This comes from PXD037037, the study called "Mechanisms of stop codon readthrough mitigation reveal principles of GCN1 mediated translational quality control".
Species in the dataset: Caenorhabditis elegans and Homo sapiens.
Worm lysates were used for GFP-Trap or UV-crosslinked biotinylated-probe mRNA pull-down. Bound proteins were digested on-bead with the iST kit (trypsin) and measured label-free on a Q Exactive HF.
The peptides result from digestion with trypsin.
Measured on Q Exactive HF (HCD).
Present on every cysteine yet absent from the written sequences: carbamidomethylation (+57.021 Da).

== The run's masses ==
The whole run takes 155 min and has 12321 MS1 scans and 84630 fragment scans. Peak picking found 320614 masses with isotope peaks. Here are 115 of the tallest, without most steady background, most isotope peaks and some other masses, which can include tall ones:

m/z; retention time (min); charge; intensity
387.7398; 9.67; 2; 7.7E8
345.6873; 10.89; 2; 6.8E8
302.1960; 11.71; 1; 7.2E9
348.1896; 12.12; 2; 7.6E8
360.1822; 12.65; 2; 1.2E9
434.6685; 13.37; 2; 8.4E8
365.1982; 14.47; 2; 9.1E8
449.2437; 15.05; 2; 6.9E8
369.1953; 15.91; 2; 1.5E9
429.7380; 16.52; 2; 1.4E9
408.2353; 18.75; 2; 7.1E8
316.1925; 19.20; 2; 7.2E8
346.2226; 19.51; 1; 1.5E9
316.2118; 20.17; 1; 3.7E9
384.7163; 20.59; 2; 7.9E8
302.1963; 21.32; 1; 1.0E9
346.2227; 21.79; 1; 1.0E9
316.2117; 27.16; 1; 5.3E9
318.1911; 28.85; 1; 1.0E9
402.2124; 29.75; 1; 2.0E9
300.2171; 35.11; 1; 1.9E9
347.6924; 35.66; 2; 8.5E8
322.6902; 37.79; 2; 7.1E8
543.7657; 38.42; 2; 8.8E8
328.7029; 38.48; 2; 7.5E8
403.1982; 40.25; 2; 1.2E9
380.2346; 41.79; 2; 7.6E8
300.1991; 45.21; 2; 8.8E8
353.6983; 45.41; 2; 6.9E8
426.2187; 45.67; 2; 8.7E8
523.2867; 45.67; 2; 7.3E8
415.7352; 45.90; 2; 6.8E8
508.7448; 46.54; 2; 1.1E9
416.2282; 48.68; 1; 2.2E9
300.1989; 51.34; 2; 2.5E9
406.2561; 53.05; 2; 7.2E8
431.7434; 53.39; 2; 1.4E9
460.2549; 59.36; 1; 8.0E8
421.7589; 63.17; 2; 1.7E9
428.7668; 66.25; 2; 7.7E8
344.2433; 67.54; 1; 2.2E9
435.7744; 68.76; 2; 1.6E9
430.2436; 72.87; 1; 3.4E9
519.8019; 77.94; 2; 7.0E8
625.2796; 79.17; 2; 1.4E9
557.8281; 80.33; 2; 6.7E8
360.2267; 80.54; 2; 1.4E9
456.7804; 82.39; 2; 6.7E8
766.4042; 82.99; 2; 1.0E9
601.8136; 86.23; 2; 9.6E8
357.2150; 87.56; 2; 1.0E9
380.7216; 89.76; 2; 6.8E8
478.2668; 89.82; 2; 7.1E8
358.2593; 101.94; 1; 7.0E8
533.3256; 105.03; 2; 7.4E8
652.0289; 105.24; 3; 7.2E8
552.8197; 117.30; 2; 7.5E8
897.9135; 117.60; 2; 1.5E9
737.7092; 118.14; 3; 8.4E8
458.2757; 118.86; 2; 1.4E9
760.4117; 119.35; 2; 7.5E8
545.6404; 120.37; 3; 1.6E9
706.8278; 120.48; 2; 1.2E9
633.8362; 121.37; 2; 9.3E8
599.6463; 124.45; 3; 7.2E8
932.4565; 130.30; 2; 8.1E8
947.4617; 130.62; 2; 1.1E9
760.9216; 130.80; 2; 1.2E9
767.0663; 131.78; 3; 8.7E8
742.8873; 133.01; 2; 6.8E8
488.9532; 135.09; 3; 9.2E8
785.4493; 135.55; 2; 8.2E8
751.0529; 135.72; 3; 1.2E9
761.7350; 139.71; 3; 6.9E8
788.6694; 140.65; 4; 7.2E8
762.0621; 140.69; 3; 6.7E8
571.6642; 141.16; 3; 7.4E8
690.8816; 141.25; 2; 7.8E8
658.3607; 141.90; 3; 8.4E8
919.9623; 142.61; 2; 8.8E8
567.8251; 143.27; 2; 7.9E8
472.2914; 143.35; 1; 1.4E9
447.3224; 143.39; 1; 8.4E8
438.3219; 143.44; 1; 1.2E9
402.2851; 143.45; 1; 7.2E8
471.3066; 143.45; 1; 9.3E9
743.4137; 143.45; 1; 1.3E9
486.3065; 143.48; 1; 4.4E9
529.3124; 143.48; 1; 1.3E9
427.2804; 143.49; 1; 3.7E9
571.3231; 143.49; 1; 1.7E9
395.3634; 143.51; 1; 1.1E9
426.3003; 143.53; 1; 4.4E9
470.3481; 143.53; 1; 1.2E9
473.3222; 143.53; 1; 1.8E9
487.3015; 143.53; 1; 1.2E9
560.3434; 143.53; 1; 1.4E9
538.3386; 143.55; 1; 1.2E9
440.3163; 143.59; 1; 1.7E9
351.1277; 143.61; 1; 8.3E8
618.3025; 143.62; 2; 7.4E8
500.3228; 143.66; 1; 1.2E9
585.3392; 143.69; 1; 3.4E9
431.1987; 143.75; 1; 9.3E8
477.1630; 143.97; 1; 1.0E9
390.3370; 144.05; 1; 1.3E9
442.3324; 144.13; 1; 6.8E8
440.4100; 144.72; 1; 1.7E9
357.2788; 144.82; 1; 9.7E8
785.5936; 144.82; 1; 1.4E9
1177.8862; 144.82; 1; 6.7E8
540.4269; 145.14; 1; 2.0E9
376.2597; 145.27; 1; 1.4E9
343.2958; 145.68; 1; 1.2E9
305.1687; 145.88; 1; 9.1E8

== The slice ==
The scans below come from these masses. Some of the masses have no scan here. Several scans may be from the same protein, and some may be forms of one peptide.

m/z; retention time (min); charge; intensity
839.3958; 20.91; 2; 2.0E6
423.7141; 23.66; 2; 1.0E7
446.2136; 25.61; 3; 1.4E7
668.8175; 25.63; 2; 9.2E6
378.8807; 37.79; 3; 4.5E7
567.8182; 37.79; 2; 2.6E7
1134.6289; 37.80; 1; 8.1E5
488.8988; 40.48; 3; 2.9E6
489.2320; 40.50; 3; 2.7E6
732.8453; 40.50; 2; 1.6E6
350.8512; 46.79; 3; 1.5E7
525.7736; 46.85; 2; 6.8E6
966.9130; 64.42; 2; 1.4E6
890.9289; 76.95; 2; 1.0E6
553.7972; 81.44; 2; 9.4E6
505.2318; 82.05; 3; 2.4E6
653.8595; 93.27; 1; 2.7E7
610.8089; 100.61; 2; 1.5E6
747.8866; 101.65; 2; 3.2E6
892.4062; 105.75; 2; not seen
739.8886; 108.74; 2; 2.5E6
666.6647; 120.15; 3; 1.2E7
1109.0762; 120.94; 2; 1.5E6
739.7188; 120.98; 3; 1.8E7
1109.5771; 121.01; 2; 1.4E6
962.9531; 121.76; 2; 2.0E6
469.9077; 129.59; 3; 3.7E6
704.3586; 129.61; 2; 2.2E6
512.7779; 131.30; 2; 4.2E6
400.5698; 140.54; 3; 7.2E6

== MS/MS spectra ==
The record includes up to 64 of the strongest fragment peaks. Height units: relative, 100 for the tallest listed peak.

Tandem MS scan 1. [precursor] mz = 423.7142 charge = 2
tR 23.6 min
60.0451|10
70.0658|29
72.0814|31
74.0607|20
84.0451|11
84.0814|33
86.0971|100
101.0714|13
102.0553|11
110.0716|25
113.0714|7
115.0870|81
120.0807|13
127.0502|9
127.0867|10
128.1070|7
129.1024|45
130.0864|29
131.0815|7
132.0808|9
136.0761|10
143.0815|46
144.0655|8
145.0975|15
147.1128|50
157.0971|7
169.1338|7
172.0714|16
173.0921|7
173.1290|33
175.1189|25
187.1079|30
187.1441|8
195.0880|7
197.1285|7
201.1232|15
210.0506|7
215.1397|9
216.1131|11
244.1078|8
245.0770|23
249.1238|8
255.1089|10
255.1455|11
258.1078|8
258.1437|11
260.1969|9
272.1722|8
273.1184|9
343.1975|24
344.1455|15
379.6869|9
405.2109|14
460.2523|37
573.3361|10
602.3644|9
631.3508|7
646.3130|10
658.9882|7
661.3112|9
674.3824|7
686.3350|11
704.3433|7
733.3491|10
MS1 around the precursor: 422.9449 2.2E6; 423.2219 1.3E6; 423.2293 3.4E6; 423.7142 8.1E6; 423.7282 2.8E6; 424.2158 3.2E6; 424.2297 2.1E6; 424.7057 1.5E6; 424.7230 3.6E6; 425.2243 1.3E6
Fragment assignments: no assignments
Match: no reliable match

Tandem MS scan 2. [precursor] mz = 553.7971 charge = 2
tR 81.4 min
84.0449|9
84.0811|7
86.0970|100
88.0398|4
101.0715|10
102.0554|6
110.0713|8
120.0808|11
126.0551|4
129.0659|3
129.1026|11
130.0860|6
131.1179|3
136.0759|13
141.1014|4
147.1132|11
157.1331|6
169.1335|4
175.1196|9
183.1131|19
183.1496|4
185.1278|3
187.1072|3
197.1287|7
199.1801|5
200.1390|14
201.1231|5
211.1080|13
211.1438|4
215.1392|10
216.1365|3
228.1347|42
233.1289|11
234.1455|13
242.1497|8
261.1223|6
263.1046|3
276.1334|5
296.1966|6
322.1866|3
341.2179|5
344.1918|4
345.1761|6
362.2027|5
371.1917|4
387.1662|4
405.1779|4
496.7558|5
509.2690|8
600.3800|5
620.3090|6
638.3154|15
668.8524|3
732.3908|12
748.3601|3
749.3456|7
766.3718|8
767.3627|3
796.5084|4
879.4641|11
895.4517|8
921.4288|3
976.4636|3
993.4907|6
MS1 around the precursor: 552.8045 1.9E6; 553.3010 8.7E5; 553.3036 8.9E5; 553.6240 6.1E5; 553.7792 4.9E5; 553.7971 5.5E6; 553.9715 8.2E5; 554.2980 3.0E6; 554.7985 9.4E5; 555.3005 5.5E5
Fragment assignments: y1 +K at 147.1132, y2 +S at 234.1455, y3 +Q at 362.2027, y4 +F at 509.2690, y5 +E at 638.3154, y6 +Q at 766.3718, y7 +L at 879.4641, y8 +N at 993.4907, b2 +LN at 228.1347, b3 +L at 341.2179, y1-18 at 129.1026, y1-17 at 130.0860, y2-18 at 216.1365, y3-18 at 344.1918, y3-17 at 345.1761, y5-18 at 620.3090, y6-18 at 748.3601, y6-17 at 749.3456, y8-17 at 976.4636, b2-17 at 211.1080, a2 at 200.1390, int LQ at 242.1497, int FQ at 276.1334, int LQE at 371.1917, int QEF-18 at 387.1662, int QEF at 405.1779, imm. E-18 at 84.0449, imm. K-17 at 84.0811, imm. L/I at 86.0970, imm. Q at 101.0715, imm. E at 102.0554, imm. F at 120.0808
Match: LNLQEFQSK 99%

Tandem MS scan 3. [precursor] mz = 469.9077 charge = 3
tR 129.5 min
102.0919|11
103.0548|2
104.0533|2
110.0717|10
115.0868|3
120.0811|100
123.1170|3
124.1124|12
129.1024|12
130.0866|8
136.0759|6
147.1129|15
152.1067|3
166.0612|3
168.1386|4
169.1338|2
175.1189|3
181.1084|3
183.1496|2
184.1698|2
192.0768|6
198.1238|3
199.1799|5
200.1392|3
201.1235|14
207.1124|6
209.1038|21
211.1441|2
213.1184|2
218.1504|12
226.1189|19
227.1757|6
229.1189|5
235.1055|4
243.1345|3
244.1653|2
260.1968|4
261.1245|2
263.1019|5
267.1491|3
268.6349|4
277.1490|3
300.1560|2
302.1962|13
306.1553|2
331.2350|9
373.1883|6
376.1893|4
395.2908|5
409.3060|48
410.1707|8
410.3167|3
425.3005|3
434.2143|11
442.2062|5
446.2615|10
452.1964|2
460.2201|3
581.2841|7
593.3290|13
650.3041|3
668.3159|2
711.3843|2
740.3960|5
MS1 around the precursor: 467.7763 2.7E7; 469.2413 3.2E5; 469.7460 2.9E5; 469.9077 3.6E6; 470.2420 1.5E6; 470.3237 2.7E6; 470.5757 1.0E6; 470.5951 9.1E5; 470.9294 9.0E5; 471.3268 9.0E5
Fragment assignments: y1 +K at 147.1129, y2 +A at 218.1504, y3 +L at 331.2350, y4 +D at 446.2615, y5 +F at 593.3290, y6 +F at 740.3960, b2 +AH at 209.1038, b3 +P at 306.1553, b4 +Q at 434.2143, b5 +F at 581.2841, b6 +S at 668.3159, y1-18 at 129.1024, y1-17 at 130.0866, y2-18 at 200.1392, y2-17 at 201.1235, b6-18 at 650.3041, a2 at 181.1084, int PQ-28 at 198.1238, int PQ at 226.1189, int DL at 229.1189, int FD at 263.1019, int DLA at 300.1560, int PQF at 373.1883, int FDL at 376.1893, int FFD at 410.1707, int PQFS at 460.2201, imm. H at 110.0717, imm. F at 120.0811
Match: AHPQFSFFDLAK 99%

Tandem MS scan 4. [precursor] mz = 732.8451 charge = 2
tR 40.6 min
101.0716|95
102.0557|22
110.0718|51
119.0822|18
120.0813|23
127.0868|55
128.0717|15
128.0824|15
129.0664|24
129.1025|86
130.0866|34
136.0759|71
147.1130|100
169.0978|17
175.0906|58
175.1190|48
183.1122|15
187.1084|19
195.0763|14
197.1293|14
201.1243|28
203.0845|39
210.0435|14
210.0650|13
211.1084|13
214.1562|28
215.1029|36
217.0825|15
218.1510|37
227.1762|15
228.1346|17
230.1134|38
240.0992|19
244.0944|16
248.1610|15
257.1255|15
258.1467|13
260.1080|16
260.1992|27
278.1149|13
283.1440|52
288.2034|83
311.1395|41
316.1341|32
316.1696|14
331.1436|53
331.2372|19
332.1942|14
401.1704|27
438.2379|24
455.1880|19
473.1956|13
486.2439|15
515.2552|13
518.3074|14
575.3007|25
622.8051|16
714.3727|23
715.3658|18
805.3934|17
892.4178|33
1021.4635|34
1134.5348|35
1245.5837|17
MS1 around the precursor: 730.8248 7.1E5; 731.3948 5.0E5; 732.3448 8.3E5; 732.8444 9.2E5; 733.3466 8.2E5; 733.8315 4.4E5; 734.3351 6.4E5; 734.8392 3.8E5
Fragment assignments: y1 +K at 147.1130, y3 +YQ at 438.2379, y4 +H at 575.3007, y6 +TE at 805.3934, y7 +S at 892.4178, y8 +E at 1021.4635, y9 +L at 1134.5348, b2 +AM at 203.0845, b3 +Q at 331.1436, y1-18 at 129.1025, y1-17 at 130.0866, y2-17 at 258.1467, y10-17 at 1245.5837, y10-18^2 at 622.8051, a2 at 175.0906, int STEH at 455.1880, imm. Q at 101.0716, imm. E at 102.0557, imm. H at 110.0718, imm. Y at 136.0759
Match: AMQLESTEHYQK 99%

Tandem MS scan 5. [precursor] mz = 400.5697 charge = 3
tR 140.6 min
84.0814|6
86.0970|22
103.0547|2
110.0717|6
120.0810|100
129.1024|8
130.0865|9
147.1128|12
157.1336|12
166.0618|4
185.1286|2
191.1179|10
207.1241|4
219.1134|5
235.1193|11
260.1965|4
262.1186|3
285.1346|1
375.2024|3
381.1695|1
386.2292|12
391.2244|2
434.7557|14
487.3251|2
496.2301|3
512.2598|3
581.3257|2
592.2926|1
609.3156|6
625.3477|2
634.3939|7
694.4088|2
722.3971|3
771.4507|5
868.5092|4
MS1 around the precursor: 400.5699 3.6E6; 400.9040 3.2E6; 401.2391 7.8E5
Fragment assignments: y1 +K at 147.1128, y2 +L at 260.1965, y4 +NL at 487.3251, y5 +F at 634.3939, y6 +H at 771.4507, y6^2 at 386.2292, y7 +P at 868.5092, y7^2 at 434.7557, b2 +FA at 219.1134, y1-18 at 129.1024, y1-17 at 130.0865, a2 at 191.1179, int AL-28 at 157.1336, int AL at 185.1286, int PH-28 at 207.1241, int PH at 235.1193, int FN at 262.1186, int HF at 285.1346, int FNL at 375.2024, int PHFN at 496.2301, int HFNL at 512.2598, int PHFNL at 609.3156, int PHFNLL at 722.3971, imm. K-17 at 84.0814, imm. L/I at 86.0970, imm. H at 110.0717, imm. F at 120.0810
Match: FALPHFNLLK 99%

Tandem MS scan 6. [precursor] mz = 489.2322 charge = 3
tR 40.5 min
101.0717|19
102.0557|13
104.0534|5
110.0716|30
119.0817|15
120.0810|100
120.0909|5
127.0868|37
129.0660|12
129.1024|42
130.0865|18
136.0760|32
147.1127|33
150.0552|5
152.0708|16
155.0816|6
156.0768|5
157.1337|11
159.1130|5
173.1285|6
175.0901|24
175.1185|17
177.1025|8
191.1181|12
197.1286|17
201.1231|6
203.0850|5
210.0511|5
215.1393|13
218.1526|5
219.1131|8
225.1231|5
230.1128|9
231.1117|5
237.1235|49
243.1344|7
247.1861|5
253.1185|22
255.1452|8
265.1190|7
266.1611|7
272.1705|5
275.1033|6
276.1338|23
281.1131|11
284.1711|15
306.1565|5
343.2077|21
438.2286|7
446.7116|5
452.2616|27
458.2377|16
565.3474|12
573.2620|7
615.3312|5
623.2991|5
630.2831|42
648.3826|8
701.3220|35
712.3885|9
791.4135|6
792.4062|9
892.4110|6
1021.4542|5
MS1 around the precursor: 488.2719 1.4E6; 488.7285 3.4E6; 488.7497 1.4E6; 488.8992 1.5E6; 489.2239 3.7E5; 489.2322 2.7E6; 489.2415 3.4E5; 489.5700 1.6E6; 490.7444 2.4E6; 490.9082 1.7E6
Fragment assignments: y1 +K at 147.1127, y3 +YQ at 438.2286, y7 at 892.4110, y7^2 at 446.7116, y8 +E at 1021.4542, b2 +AM at 203.0850, b5 +QLE at 573.2620, y1-18 at 129.1024, y1-17 at 130.0865, y10-17^2 at 623.2991, a2 at 175.0901, imm. Q at 101.0717, imm. E at 102.0557, imm. M at 104.0534, imm. H at 110.0716, imm. Y at 136.0760
Match: AMQLESTEHYQK picked at isotope +1 60%; or something unlisted 40%

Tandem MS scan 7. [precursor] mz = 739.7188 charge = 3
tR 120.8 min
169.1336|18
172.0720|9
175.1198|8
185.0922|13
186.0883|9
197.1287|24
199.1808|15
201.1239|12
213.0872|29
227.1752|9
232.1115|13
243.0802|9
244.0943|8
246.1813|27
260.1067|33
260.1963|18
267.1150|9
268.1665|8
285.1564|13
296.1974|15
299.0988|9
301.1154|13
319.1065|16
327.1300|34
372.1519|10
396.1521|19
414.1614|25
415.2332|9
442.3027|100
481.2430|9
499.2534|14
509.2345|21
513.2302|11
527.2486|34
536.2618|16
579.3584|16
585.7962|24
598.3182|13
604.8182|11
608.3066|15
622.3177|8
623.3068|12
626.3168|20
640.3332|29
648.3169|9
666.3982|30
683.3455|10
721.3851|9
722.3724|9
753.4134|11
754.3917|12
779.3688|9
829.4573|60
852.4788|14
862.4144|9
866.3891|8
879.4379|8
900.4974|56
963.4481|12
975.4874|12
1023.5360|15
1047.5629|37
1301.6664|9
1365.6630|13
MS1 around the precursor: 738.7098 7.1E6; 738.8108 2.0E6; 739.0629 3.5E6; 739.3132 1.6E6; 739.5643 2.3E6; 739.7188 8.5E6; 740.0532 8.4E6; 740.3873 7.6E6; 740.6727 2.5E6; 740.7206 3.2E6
Fragment assignments: y2 +VK at 246.1813, y4 +PV at 442.3027, y5 +H at 579.3584, y6 +S at 666.3982, y7 +Y at 829.4573, y7^2 at 415.2332, y8 +A at 900.4974, y9 +F at 1047.5629, y12 +GNM[+15.9949] at 1365.6630, y12^2 at 683.3455, b2 +VP at 197.1287, b5 +DNS at 513.2302, b6 +I at 626.3168, b8 +II at 852.4788, b10 +GN at 1023.5360, y12-64 at 1301.6664, b6-18 at 608.3066, b7-18 at 721.3851, b7-17 at 722.3724, a2 at 169.1336, a6 at 598.3182, int GN at 172.0720, int PD-28 at 185.0922, int II-28 at 199.1808, int SI at 201.1239, int PD at 213.0872, int II at 227.1752, int IGN at 285.1564, int PVV at 296.1974, int GNM[+15.9949] at 319.1065, int PDN at 327.1300, int PDNS at 414.1614, int PDNSI at 527.2486, int PDNSII at 640.3332
Match: VPDNSIIIGNM[+15.9949]FAYSHPVVK 99%

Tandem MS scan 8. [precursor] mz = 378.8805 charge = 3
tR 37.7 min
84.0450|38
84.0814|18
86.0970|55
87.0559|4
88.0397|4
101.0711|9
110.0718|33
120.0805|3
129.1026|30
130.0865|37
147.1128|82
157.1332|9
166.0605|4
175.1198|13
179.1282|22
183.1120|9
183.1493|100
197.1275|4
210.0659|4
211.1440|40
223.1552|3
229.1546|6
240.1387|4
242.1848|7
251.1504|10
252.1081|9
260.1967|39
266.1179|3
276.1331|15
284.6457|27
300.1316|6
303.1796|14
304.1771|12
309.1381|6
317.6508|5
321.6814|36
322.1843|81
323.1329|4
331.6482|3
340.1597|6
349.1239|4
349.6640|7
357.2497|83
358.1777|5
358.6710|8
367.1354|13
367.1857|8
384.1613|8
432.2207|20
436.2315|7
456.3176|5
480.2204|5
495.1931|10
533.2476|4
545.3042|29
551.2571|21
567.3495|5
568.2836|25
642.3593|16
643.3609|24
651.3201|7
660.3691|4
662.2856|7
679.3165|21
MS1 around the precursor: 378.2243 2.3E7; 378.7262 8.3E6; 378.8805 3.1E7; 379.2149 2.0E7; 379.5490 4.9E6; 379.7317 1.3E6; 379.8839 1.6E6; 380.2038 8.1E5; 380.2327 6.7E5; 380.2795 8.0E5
Fragment assignments: y1 +K at 147.1128, y2 +L at 260.1967, y3 +P at 357.2497, y3^2 at 179.1282, y4 +V at 456.3176, b3 +ALH at 322.1843, b4 +N at 436.2315, b5 +D at 551.2571, b5^2 at 276.1331, b6 +Q at 679.3165, b6^2 at 340.1597, y1-18 at 129.1026, y1-17 at 130.0865, y2-18 at 242.1848, y5-17 at 567.3495, b3-18 at 304.1771, b5-18 at 533.2476, b6-17 at 662.2856, b6-17^2 at 331.6482, a2 at 157.1332, a6 at 651.3201, int PL-28 at 183.1493, int VP at 197.1275, int PL at 211.1440, int LH-28 at 223.1552, int LH at 251.1504, int HN at 252.1081, int HND at 367.1354, int LHND at 480.2204, int HNDQ at 495.1931, imm. Q-17 at 84.0450, imm. K-17 at 84.0814, imm. L/I at 86.0970, imm. N at 87.0559, imm. D at 88.0397, imm. Q at 101.0711, imm. H at 110.0718
Match: ALHNDQVPLK 99%

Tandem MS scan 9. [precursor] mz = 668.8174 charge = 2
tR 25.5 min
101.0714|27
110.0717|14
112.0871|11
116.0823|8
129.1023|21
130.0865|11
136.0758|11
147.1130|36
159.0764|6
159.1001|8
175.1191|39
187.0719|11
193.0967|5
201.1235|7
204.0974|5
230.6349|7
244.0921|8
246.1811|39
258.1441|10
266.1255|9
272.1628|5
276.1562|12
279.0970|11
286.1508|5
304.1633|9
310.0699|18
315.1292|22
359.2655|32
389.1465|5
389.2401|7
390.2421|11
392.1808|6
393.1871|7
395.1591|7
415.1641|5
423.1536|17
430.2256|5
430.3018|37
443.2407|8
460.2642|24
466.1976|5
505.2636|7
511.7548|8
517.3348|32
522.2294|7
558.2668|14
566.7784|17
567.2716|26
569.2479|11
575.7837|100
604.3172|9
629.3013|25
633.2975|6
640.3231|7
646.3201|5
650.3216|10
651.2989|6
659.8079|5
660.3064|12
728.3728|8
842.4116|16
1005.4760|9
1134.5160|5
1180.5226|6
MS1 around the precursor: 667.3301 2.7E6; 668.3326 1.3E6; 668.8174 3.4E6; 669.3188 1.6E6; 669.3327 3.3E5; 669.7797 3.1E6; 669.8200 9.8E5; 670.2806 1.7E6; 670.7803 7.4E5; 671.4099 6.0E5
Fragment assignments: y1 +R at 175.1191, y2 +E at 304.1633, y3 +R at 460.2642, y5 +AD at 646.3201, y7^2 +NV at 430.2256, y8^2 +Y at 511.7548, y9^2 +Q at 575.7837, y10^2 +D at 633.2975, b2 +AD at 187.0719, b3 +Q at 315.1292, y2-18 at 286.1508, y3-17 at 443.2407, y4-17 at 558.2668, y5-17 at 629.3013, y6-17 at 728.3728, y7-17 at 842.4116, y8-17 at 1005.4760, y9-18^2 at 566.7784, y9-17^2 at 567.2716, a2 at 159.0764, precursor-18^2 at 659.8079, precursor-17^2 at 660.3064, int DQ at 244.0921, imm. Q at 101.0714, imm. R-17 at 112.0871, imm. Y at 136.0758
Match: ADQYNVADRER 99%

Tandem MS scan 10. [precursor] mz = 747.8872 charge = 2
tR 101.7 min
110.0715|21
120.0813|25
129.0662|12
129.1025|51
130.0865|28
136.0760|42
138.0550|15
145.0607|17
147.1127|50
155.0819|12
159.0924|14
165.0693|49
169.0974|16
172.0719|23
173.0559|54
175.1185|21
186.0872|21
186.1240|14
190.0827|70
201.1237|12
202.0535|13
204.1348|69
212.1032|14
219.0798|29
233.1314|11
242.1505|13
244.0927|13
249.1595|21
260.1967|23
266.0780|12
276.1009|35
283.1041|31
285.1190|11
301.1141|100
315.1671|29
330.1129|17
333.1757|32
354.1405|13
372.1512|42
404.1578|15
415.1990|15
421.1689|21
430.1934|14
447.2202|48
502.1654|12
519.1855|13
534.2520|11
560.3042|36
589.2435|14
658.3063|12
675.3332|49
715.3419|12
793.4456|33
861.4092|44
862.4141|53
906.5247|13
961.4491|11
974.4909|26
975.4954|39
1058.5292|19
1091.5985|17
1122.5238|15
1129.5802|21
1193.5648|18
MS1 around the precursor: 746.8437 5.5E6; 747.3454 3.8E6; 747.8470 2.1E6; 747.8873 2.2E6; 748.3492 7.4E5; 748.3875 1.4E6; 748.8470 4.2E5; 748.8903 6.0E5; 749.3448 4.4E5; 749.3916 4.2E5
Fragment assignments: y1 +K at 147.1127, y2 +I at 260.1967, y6 at 793.4456, y7 +I at 906.5247, y9 +NA at 1091.5985, b2 +M[+15.9949]Q at 276.1009, b3 +Q at 404.1578, b5 +NA at 589.2435, y1-18 at 129.1025, y1-17 at 130.0865, b2-64 at 212.1032, imm. Y at 136.0760
Match: M[+15.9949]QQNAIYQEIIK 99%
Likely co-fragmented peptide: DGQAM[+15.9949]LWDLNEGK (2+), giving b2 at 173.0559, y2 at 204.1348, b3 at 301.1141, y3 at 333.1757, b4 at 372.1512, y4 at 447.2202, b5 at 519.1855, y5 at 560.3042, y6 at 675.3332, y7 at 861.4092, y8 at 974.4909

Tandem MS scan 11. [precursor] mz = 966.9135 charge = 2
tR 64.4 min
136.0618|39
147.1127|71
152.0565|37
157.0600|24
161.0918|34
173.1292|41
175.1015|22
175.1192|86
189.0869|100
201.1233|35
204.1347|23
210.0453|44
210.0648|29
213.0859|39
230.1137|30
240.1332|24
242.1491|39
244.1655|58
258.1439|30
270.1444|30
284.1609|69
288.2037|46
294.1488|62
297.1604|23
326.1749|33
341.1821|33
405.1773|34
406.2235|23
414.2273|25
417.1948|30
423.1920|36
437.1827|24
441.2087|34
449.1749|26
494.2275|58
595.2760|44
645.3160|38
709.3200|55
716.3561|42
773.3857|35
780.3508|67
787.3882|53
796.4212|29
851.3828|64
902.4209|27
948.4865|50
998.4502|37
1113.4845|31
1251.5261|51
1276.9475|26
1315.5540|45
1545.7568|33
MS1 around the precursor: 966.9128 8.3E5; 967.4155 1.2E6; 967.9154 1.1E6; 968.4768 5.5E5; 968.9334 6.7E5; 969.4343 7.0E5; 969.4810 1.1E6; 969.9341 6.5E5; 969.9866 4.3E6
Fragment assignments: y1 +K at 147.1127, y2 +M[+15.9949] at 294.1488, y3 +E at 423.1920, y4 +A at 494.2275, y5 +T at 595.2760, y6 +N at 709.3200, y7 +A at 780.3508, y8 +A at 851.3828, y9 +F at 998.4502, y10 +D at 1113.4845, y12 +SD at 1315.5540, b2 +TS at 189.0869, b4 +ID at 417.1948, y3-18 at 405.1773, y6-64 at 645.3160, y7-64 at 716.3561, y8-64 at 787.3882, b3-18 at 284.1609, a2 at 161.0918
Match: TSIDNSSDDFAANTAEM[+15.9949]K 99%

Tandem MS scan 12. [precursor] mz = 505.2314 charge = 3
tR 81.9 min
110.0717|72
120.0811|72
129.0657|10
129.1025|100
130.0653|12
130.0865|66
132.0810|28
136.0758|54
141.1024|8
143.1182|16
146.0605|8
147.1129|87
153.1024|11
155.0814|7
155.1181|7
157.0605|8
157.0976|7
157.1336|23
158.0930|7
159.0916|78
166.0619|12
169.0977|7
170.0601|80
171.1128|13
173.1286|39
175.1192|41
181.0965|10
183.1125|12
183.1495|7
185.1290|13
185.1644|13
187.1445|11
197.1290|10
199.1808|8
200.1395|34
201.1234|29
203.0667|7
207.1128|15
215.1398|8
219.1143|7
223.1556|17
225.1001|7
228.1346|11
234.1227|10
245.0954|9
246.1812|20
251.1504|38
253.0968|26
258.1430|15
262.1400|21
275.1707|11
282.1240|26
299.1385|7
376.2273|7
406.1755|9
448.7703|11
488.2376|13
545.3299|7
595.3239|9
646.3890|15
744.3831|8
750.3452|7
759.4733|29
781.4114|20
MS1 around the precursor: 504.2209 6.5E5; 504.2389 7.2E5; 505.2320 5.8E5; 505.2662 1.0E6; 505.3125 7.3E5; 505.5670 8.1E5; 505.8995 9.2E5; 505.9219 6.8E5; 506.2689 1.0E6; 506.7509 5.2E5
Fragment assignments: y1 +K at 147.1129, y2 +V at 246.1812, y3^2 +V at 173.1286, y1-18 at 129.1025, y1-17 at 130.0865, imm. H at 110.0717, imm. F at 120.0811, imm. Y at 136.0758, imm. W at 159.0916
Match: WM[+15.9949]SFGDHEYVVK 90%

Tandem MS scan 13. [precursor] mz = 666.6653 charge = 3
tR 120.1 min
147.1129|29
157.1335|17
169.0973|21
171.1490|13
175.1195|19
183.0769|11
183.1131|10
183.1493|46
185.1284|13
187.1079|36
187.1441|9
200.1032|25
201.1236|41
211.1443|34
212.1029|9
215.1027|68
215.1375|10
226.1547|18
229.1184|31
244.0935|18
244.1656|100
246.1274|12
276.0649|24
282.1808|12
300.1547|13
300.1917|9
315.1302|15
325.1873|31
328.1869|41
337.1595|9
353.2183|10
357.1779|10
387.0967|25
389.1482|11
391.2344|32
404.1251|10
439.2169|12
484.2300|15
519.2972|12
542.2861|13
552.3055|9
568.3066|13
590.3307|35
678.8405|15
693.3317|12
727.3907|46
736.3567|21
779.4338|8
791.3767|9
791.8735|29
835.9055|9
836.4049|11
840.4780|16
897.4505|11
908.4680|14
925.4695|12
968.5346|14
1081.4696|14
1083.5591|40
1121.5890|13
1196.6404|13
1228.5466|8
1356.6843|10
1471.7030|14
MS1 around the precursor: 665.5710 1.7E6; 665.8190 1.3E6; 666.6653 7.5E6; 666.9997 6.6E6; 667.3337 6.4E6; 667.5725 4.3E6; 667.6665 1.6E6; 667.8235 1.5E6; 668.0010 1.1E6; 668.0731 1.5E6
Fragment assignments: y1 +K at 147.1129, y2 +P at 244.1656, y3 +F at 391.2344, y4 +Q at 519.2972, y5 +A at 590.3307, y6 +H at 727.3907, y7 +L at 840.4780, y8 +Q at 968.5346, y9 +D at 1083.5591, y9^2 at 542.2861, y10 +I at 1196.6404, y11 +C at 1356.6843, y11^2 at 678.8405, y12 +D at 1471.7030, y12^2 at 736.3567, y14^2 +AQ at 835.9055, b2 +VD at 215.1027, b3 +L at 328.1869, y2-18 at 226.1547, y13-18^2 at 791.3767, y13-17^2 at 791.8735, a2 at 187.1079, a3 at 300.1917, int LA-28 at 157.1335, int LA at 185.1284, int AQ at 200.1032, int DL-28 at 201.1236, int DL at 229.1184, int QD at 244.0935, int DC at 276.0649, int DLA at 300.1547, int AQD at 315.1302, int IDQ at 357.1779, int DCI at 389.1482, int QDC at 404.1251, int HAQF at 484.2300, y14^2 iso1 at 836.4049
Match: VDLAQDCIDQLHAQFPK 99%

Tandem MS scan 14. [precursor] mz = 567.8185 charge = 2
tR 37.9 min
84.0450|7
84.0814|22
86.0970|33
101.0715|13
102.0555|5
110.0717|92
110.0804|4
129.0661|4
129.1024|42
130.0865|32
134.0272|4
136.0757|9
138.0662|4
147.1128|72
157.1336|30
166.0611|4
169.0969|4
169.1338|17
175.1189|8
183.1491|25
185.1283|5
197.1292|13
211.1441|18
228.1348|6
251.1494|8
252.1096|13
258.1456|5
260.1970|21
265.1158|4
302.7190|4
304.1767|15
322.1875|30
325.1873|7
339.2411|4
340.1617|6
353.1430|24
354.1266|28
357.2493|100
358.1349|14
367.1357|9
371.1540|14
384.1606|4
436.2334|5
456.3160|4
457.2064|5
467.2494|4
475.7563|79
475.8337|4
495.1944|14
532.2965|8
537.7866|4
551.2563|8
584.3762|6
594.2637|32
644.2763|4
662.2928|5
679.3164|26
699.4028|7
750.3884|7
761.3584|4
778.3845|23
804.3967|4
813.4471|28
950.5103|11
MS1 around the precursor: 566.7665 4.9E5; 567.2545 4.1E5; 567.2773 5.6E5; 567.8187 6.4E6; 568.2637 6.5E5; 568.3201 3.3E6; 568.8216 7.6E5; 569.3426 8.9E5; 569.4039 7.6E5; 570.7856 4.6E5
The same neutral mass as scan 8, in a different charge state and at about the same time. The peaks in common include scan 8's b4, b5, b6, b6^2, y1, y2, y3 and y4.
Fragment assignments: y1 +K at 147.1128, y2 +L at 260.1970, y3 +P at 357.2493, y4 +V at 456.3160, y5 +Q at 584.3762, y6 +D at 699.4028, y7 +N at 813.4471, y8 +H at 950.5103, y8^2 at 475.7563, y9^2 +L at 532.2965, b2 +AL at 185.1283, b3 +H at 322.1875, b4 +N at 436.2334, b5 +D at 551.2563, b6 +Q at 679.3164, b6^2 at 340.1617, b7 +V at 778.3845, y1-18 at 129.1024, y1-17 at 130.0865, y3-18 at 339.2411, b3-18 at 304.1767, b6-17 at 662.2928, b7-17 at 761.3584, a2 at 157.1336, a7 at 750.3884, int VP-28 at 169.1338, int PL-28 at 183.1491, int VP at 197.1292, int PL at 211.1441, int QV at 228.1348, int LH at 251.1494, int HN at 252.1096, int QVP at 325.1873, int NDQ at 358.1349, int HND at 367.1357, int NDQV at 457.2064, int HNDQ at 495.1944, imm. Q-17 at 84.0450, imm. K-17 at 84.0814, imm. L/I at 86.0970, imm. Q at 101.0715, imm. H at 110.0717
Match: ALHNDQVPLK 99%

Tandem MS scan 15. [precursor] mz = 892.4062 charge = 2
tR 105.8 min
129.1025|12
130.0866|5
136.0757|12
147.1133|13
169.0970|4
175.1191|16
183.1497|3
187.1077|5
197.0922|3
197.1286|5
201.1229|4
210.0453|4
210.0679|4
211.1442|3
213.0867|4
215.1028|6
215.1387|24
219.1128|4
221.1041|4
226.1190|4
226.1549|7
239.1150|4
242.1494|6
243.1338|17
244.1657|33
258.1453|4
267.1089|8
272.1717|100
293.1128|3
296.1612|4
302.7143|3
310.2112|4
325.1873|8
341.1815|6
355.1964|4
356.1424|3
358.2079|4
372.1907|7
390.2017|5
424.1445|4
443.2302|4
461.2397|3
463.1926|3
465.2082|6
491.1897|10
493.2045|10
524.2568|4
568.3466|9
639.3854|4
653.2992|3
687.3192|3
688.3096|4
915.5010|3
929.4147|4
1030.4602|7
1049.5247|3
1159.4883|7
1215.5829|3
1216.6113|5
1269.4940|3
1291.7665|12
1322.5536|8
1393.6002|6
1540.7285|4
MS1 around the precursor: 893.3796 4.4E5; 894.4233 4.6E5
Fragment assignments: y1 +R at 175.1191, y2 +P at 272.1717, y4 +HD at 524.2568, y5 +E at 653.2992, y7 +FE at 929.4147, y7^2 at 465.2082, y8 +T at 1030.4602, y10 +YE at 1322.5536, y11 +A at 1393.6002, b2 +EI at 243.1338, b3 +F at 390.2017, b4 +A at 461.2397, b3-18 at 372.1907, b4-18 at 443.2302, a2 at 215.1387, int DP at 213.0867, int FA at 219.1128, int EH-28 at 239.1150, int EH at 267.1089, int YE at 293.1128, imm. Y at 136.0757
Match: EIFAYETFEEHDPR picked at isotope +1 99%

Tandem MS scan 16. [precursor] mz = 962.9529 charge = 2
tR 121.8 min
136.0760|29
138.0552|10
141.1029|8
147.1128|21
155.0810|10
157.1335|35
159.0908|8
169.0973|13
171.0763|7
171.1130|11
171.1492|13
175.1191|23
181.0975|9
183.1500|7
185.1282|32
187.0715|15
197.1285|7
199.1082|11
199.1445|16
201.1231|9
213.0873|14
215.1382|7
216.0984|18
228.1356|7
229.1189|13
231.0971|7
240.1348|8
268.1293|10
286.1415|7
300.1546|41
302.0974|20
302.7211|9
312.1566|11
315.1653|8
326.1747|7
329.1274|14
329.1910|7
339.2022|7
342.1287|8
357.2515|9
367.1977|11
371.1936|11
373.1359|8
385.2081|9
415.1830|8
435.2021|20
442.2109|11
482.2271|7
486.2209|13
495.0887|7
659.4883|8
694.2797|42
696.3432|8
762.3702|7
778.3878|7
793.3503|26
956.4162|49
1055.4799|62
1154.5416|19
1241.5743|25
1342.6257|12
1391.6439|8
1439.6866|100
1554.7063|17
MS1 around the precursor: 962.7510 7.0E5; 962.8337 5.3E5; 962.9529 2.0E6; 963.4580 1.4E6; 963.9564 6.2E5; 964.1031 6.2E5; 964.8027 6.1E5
Fragment assignments: y1 +R at 175.1191, y3 +ME at 435.2021, y6 +GSD at 694.2797, y7 +V at 793.3503, y8 +Y at 956.4162, y9 +V at 1055.4799, y10 +V at 1154.5416, y11 +S at 1241.5743, y12 +T at 1342.6257, y13 +P at 1439.6866, y14 +D at 1554.7063, b2 +AL at 185.1282, b3 +D at 300.1546, b4 +A at 371.1936, b5 +D at 486.2209, a2 at 157.1335, int PT-28 at 171.1130, int VV-28 at 171.1492, int PT-18 at 181.0975, int DA at 187.0715, int PT at 199.1082, int VV at 199.1445, int LD-28 at 201.1231, int DP at 213.0873, int LD at 229.1189, int PTS-18 at 268.1293, int PTS at 286.1415, int DAD at 302.0974, int PTSV at 385.2081, int LDAD at 415.1830, imm. Y at 136.0760
Match: ALDADPTSVVYVGSDMER 99%

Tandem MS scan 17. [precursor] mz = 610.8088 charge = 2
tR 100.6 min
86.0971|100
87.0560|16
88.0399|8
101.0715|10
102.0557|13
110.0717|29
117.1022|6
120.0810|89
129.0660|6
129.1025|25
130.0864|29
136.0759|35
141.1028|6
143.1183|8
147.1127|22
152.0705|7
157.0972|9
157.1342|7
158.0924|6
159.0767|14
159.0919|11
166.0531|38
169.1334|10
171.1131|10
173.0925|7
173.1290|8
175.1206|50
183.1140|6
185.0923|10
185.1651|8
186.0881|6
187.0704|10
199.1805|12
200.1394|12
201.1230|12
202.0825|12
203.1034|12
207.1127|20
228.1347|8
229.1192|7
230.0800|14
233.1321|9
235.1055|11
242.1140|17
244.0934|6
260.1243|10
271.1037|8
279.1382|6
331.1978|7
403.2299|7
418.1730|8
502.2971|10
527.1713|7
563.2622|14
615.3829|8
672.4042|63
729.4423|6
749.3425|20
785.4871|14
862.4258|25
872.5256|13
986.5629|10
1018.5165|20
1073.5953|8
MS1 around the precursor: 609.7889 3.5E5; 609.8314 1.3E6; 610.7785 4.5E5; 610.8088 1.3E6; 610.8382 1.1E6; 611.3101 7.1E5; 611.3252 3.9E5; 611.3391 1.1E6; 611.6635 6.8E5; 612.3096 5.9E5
Fragment assignments: y1 +R at 175.1206, y3 +Q[+0.9840]V at 403.2299, y4 +C at 563.2622, y5 +W at 749.3425, y6 +L at 862.4258, y8 +GV at 1018.5165, b2 +TT at 203.1034, b3 +G at 260.1243, y1-17 at 158.0924, b2-18 at 185.0923, b3-18 at 242.1140, imm. L/I at 86.0971, imm. W at 159.0919
Match: TTGVLWCQ[+0.9840]VR 95%

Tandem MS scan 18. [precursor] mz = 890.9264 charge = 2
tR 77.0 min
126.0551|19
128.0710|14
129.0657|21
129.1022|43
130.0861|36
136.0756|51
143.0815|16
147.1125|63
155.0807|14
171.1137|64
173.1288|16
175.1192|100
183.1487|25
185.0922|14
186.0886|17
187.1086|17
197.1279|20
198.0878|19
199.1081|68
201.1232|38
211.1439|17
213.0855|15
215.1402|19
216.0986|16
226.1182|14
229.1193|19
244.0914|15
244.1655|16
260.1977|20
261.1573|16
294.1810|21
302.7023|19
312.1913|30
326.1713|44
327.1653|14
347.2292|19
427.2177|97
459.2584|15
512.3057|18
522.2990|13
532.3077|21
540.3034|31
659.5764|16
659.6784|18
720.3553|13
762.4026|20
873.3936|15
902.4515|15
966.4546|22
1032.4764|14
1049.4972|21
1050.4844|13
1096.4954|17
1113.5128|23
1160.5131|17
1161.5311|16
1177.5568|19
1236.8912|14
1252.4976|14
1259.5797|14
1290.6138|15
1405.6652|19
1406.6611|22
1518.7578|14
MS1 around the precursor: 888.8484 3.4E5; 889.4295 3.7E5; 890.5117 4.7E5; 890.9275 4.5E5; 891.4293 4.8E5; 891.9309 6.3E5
Fragment assignments: y1 +K at 147.1125, y2 +L at 260.1977, y3 +S at 347.2292, y5 +GQ at 532.3077, y7 +TE at 762.4026, y9 +GM[+15.9949] at 966.4546, b2 +TP at 199.1081, b3 +I at 312.1913, b4 +D at 427.2177, b5 +I at 540.3034, y1-18 at 129.1022, y1-17 at 130.0861, y10-64 at 1049.4972, y11-64 at 1177.5568, y13-64 at 1405.6652, y14-64 at 1518.7578, b3-18 at 294.1810, b5-18 at 522.2990, a2 at 171.1137, a5 at 512.3057, int PID at 326.1713, y13-64 iso1 at 1406.6611
Match: TPIDIQM[+15.9949]GM[+15.9949]TEGQSLK 99%

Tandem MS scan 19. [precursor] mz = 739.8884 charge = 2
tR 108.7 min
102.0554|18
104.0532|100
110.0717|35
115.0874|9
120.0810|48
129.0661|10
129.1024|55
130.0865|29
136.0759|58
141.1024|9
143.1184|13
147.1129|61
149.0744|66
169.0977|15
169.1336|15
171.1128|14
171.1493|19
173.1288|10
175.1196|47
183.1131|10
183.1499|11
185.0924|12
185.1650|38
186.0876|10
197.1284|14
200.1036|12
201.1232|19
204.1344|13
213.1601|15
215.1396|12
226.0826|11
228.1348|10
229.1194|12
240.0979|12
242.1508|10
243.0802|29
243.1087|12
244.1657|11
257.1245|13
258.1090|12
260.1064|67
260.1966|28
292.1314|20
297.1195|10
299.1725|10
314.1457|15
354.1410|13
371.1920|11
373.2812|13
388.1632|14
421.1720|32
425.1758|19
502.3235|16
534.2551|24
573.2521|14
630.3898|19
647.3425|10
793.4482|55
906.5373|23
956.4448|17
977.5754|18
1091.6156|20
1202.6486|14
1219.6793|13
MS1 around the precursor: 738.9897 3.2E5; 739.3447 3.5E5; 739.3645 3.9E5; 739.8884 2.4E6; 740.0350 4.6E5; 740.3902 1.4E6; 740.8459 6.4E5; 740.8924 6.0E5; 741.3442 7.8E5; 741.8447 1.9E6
Relative to scan 10, this peptide measures about 16.00 Da lighter. Shared peaks include that scan's y1, y2, y6, y7 and y9. Moved by the same mass: that scan's b2 to 260.1064, b3 to 388.1632, b5 to 573.2521.
Fragment assignments: y1 +K at 147.1129, y2 +I at 260.1966, y3 +I at 373.2812, y4 +E at 502.3235, y5 +Q at 630.3898, y6 +Y at 793.4482, y7 +I at 906.5373, y8 +A at 977.5754, y9 +N at 1091.6156, y10 +Q at 1219.6793, b2 +MQ at 260.1064, b3 +Q at 388.1632, b5 +NA at 573.2521, y1-18 at 129.1024, y1-17 at 130.0865, y10-17 at 1202.6486, b2-17 at 243.0802, int NA at 186.0876, int QE-18 at 240.0979, int QN at 243.1087, int QQ at 257.1245, int QE at 258.1090, int YQ at 292.1314, int NAI at 299.1725, int QNA at 314.1457, int QEI at 371.1920, int YQE at 421.1720, int IYQE at 534.2551, imm. E at 102.0554, imm. M at 104.0532, imm. Y at 136.0759
Match: MQQNAIYQEIIK 99%

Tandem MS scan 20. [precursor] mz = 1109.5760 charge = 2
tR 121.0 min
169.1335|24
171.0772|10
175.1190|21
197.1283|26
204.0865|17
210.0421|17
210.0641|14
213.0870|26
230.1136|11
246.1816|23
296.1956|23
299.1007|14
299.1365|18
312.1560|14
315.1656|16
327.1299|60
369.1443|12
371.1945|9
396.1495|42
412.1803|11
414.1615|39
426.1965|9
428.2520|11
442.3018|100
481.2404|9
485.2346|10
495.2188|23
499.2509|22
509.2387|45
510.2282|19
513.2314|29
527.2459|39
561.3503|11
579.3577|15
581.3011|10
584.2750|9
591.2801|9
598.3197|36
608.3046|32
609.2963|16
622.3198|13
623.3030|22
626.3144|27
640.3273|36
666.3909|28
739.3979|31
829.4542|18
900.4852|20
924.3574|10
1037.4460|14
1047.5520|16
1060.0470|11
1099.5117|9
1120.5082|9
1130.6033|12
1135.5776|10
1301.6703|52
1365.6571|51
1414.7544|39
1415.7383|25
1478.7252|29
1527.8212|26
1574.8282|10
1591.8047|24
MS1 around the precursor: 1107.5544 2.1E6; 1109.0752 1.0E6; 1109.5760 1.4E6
Fragment assignments: y2 +VK at 246.1816, y4 +PV at 442.3018, y5 +H at 579.3577, y6 +S at 666.3909, y7 +Y at 829.4542, y8 +A at 900.4852, y9 +F at 1047.5520, y12 +GNM[+15.9949] at 1365.6571, y13 +I at 1478.7252, y14 +I at 1591.8047, b2 +VP at 197.1283, b3 +D at 312.1560, b4 +N at 426.1965, b5 +S at 513.2314, b6 +I at 626.3144, b7 +I at 739.3979, y10-64 at 1130.6033, y14-64 at 1527.8212, y14-17 at 1574.8282, b5-18 at 495.2188, b6-18 at 608.3046, b6-17 at 609.2963, a2 at 169.1335, a5 at 485.2346, a6 at 598.3197, int PVV at 296.1956, int NSI at 315.1656, int PDN at 327.1299, int PDNS at 414.1615, int NSII at 428.2520, int PDNSI at 527.2459, int PDNSII at 640.3273
Match: VPDNSIIIGNM[+15.9949]FAYSHPVVK picked at isotope +1 99%

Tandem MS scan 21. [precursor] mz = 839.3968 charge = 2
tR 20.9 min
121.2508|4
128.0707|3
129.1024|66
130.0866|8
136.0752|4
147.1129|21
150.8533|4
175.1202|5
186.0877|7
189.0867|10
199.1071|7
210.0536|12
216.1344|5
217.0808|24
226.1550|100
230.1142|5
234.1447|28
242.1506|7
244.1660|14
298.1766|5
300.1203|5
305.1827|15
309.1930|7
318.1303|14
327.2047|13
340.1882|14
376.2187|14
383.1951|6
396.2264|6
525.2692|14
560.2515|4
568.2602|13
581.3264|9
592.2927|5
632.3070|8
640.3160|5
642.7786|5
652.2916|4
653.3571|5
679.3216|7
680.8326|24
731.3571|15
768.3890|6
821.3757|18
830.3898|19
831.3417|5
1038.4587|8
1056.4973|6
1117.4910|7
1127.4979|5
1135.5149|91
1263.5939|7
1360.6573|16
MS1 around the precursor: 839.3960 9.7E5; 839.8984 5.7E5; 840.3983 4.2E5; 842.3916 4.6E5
Fragment assignments: y1 +K at 147.1129, y2 +S at 234.1447, y3 +A at 305.1827, y4 +A at 376.2187, y6 +SE at 592.2927, y7 +S at 679.3216, y10 +EET at 1038.4587, y11 +P at 1135.5149, y11^2 at 568.2602, y12^2 +K at 632.3070, y13 +P at 1360.6573, y13^2 at 680.8326, y14^2 +T at 731.3571, b2 +SE at 217.0808, b3 +T at 318.1303, y1-18 at 129.1024, y1-17 at 130.0866, y2-18 at 216.1344, y11-18 at 1117.4910, b3-18 at 300.1203, b5-18 at 525.2692, b12-18^2 at 642.7786, a2 at 189.0867, precursor-18^2 at 830.3898, int TP at 199.1071, int PK at 226.1550, int AAS at 230.1142, int TPK-18 at 309.1930, int TPK at 327.2047
Match: SETPKPEETSSEAASK 99%

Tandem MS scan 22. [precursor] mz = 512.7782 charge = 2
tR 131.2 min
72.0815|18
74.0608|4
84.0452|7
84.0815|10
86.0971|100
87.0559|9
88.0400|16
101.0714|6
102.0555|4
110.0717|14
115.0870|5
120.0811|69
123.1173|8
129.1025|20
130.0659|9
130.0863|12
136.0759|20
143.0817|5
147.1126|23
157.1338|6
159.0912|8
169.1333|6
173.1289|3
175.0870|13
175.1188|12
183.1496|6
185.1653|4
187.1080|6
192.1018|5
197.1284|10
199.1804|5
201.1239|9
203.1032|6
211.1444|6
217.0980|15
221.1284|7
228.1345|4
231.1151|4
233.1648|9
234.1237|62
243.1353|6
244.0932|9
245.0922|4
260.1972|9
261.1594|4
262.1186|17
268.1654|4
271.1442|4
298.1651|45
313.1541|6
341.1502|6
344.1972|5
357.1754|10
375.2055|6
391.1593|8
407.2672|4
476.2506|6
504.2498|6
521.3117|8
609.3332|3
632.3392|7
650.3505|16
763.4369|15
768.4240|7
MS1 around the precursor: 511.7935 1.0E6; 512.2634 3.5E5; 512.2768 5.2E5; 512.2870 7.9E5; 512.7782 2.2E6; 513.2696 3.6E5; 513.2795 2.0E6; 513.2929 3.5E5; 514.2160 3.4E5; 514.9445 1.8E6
Fragment assignments: y1 +K at 147.1126, y2 +I at 260.1972, y3 +F at 407.2672, y4 +N at 521.3117, y4^2 at 261.1594, y5 +E at 650.3505, y6 +I at 763.4369, b2 +NF at 262.1186, b3 +I at 375.2055, b4 +E at 504.2498, y1-18 at 129.1025, y1-17 at 130.0863, y5-18 at 632.3392, b2-17 at 245.0922, a1 at 87.0559, a2 at 234.1237, a4 at 476.2506, int IE at 243.1353, int EN at 244.0932, int IEN at 357.1754, imm. E-18 at 84.0452, imm. K-17 at 84.0815, imm. L/I at 86.0971, imm. E at 102.0555, imm. F at 120.0811
Match: NFIENFIK 99%

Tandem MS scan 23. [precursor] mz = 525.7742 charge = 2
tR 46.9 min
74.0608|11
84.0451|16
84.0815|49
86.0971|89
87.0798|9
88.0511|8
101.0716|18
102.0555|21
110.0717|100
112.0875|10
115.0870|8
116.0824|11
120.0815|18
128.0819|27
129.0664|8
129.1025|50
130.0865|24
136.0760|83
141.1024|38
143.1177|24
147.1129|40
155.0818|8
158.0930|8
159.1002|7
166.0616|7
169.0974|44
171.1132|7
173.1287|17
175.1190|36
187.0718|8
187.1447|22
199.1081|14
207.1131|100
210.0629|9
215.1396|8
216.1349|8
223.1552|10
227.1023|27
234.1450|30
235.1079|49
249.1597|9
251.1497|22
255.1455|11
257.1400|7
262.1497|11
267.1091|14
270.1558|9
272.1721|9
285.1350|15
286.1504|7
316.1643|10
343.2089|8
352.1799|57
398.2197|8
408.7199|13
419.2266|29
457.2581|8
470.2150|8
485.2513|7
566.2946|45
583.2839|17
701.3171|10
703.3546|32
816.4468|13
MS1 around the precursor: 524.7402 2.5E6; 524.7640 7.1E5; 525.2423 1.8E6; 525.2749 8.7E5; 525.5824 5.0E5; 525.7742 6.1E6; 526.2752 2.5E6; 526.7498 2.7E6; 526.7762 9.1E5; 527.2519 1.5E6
Fragment assignments: y1 +K at 147.1129, y2 +S at 234.1450, y4 +GQ at 419.2266, y5 +F at 566.2946, y6 +H at 703.3546, y6^2 at 352.1799, y7^2 +L at 408.7199, b2 +AY at 235.1079, b4 +LH at 485.2513, y1-18 at 129.1025, y1-17 at 130.0865, y2-18 at 216.1349, a2 at 207.1131, a4 at 457.2581, int LH-28 at 223.1552, int LH at 251.1497, int HF-28 at 257.1400, int HF at 285.1350, int LHF at 398.2197, int HFGQ at 470.2150, imm. Q-17 at 84.0451, imm. K-17 at 84.0815, imm. L/I at 86.0971, imm. Q at 101.0716, imm. H at 110.0717, imm. F at 120.0815, imm. Y at 136.0760
Match: AYLHFGQSK 99%

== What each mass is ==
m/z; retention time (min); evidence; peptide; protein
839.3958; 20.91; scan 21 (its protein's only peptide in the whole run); SETPKPEETSSEAASK; Nucleus (Q8MPP5) (rests on one peptide)
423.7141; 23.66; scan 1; unknown; -
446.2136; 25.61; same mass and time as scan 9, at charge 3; ADQYNVADRER; zig-11
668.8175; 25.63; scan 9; ADQYNVADRER; zig-11
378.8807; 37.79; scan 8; ALHNDQVPLK; zig-11
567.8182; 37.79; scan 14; ALHNDQVPLK; zig-11
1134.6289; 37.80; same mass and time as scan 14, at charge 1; ALHNDQVPLK; zig-11
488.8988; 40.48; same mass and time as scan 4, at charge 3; AMQLESTEHYQK; emc-2
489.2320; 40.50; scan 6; AMQLESTEHYQK picked at isotope +1 (uncertain); emc-2, if the peptide is right
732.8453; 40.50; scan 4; AMQLESTEHYQK; emc-2
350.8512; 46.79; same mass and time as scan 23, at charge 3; AYLHFGQSK; zig-11
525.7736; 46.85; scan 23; AYLHFGQSK; zig-11
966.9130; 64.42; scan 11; TSIDNSSDDFAANTAEM[+15.9949]K; mccc-2
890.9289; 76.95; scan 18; TPIDIQM[+15.9949]GM[+15.9949]TEGQSLK; sucg-1
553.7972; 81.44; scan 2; LNLQEFQSK; sucg-1
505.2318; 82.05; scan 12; WM[+15.9949]SFGDHEYVVK; sucg-1
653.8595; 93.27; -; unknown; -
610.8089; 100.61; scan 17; TTGVLWCQ[+0.9840]VR; zig-11
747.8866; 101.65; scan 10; M[+15.9949]QQNAIYQEIIK; egl-45
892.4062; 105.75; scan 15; EIFAYETFEEHDPR picked at isotope +1; sucg-1
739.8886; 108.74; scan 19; MQQNAIYQEIIK; egl-45
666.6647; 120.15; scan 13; VDLAQDCIDQLHAQFPK; emc-2
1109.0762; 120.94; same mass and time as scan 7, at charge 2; VPDNSIIIGNM[+15.9949]FAYSHPVVK; zig-11
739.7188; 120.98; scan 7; VPDNSIIIGNM[+15.9949]FAYSHPVVK; zig-11
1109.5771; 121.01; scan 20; VPDNSIIIGNM[+15.9949]FAYSHPVVK picked at isotope +1; zig-11
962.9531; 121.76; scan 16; ALDADPTSVVYVGSDMER; Coiled-coil domain-containing protein 51 (H2KZ70)
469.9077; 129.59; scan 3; AHPQFSFFDLAK; ints-6
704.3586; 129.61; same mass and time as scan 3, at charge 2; AHPQFSFFDLAK; ints-6
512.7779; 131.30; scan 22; NFIENFIK; ints-6
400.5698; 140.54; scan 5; FALPHFNLLK; tpa-1

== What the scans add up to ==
- Scans 2, 12, 15 and 18: 4 peptides of Succinate--CoA ligase [GDP-forming] subunit beta, mitochondrial (sucg-1, P53589). These scans cover residues 20-28, 54-65, 175-190 and 256-269 of its 415 residues.
- Scans 3 and 22: 2 peptides of VWFA domain-containing protein (ints-6, B7WN63). These scans cover residues 18-37 of its 872 residues.
- Scans 4 and 13: 2 peptides of ER membrane protein complex subunit 2 (emc-2, O76630). These scans cover residues 68-84 and 93-104 of its 294 residues. Scan 6 may belong here too.
- Scans 7, 8, 9, 14, 17, 20 and 23: 5 peptides of Ig-like domain-containing protein (zig-11, Q9BPN5). These scans cover residues 56-65, 98-106, 119-138 and 281-301 of its 304 residues.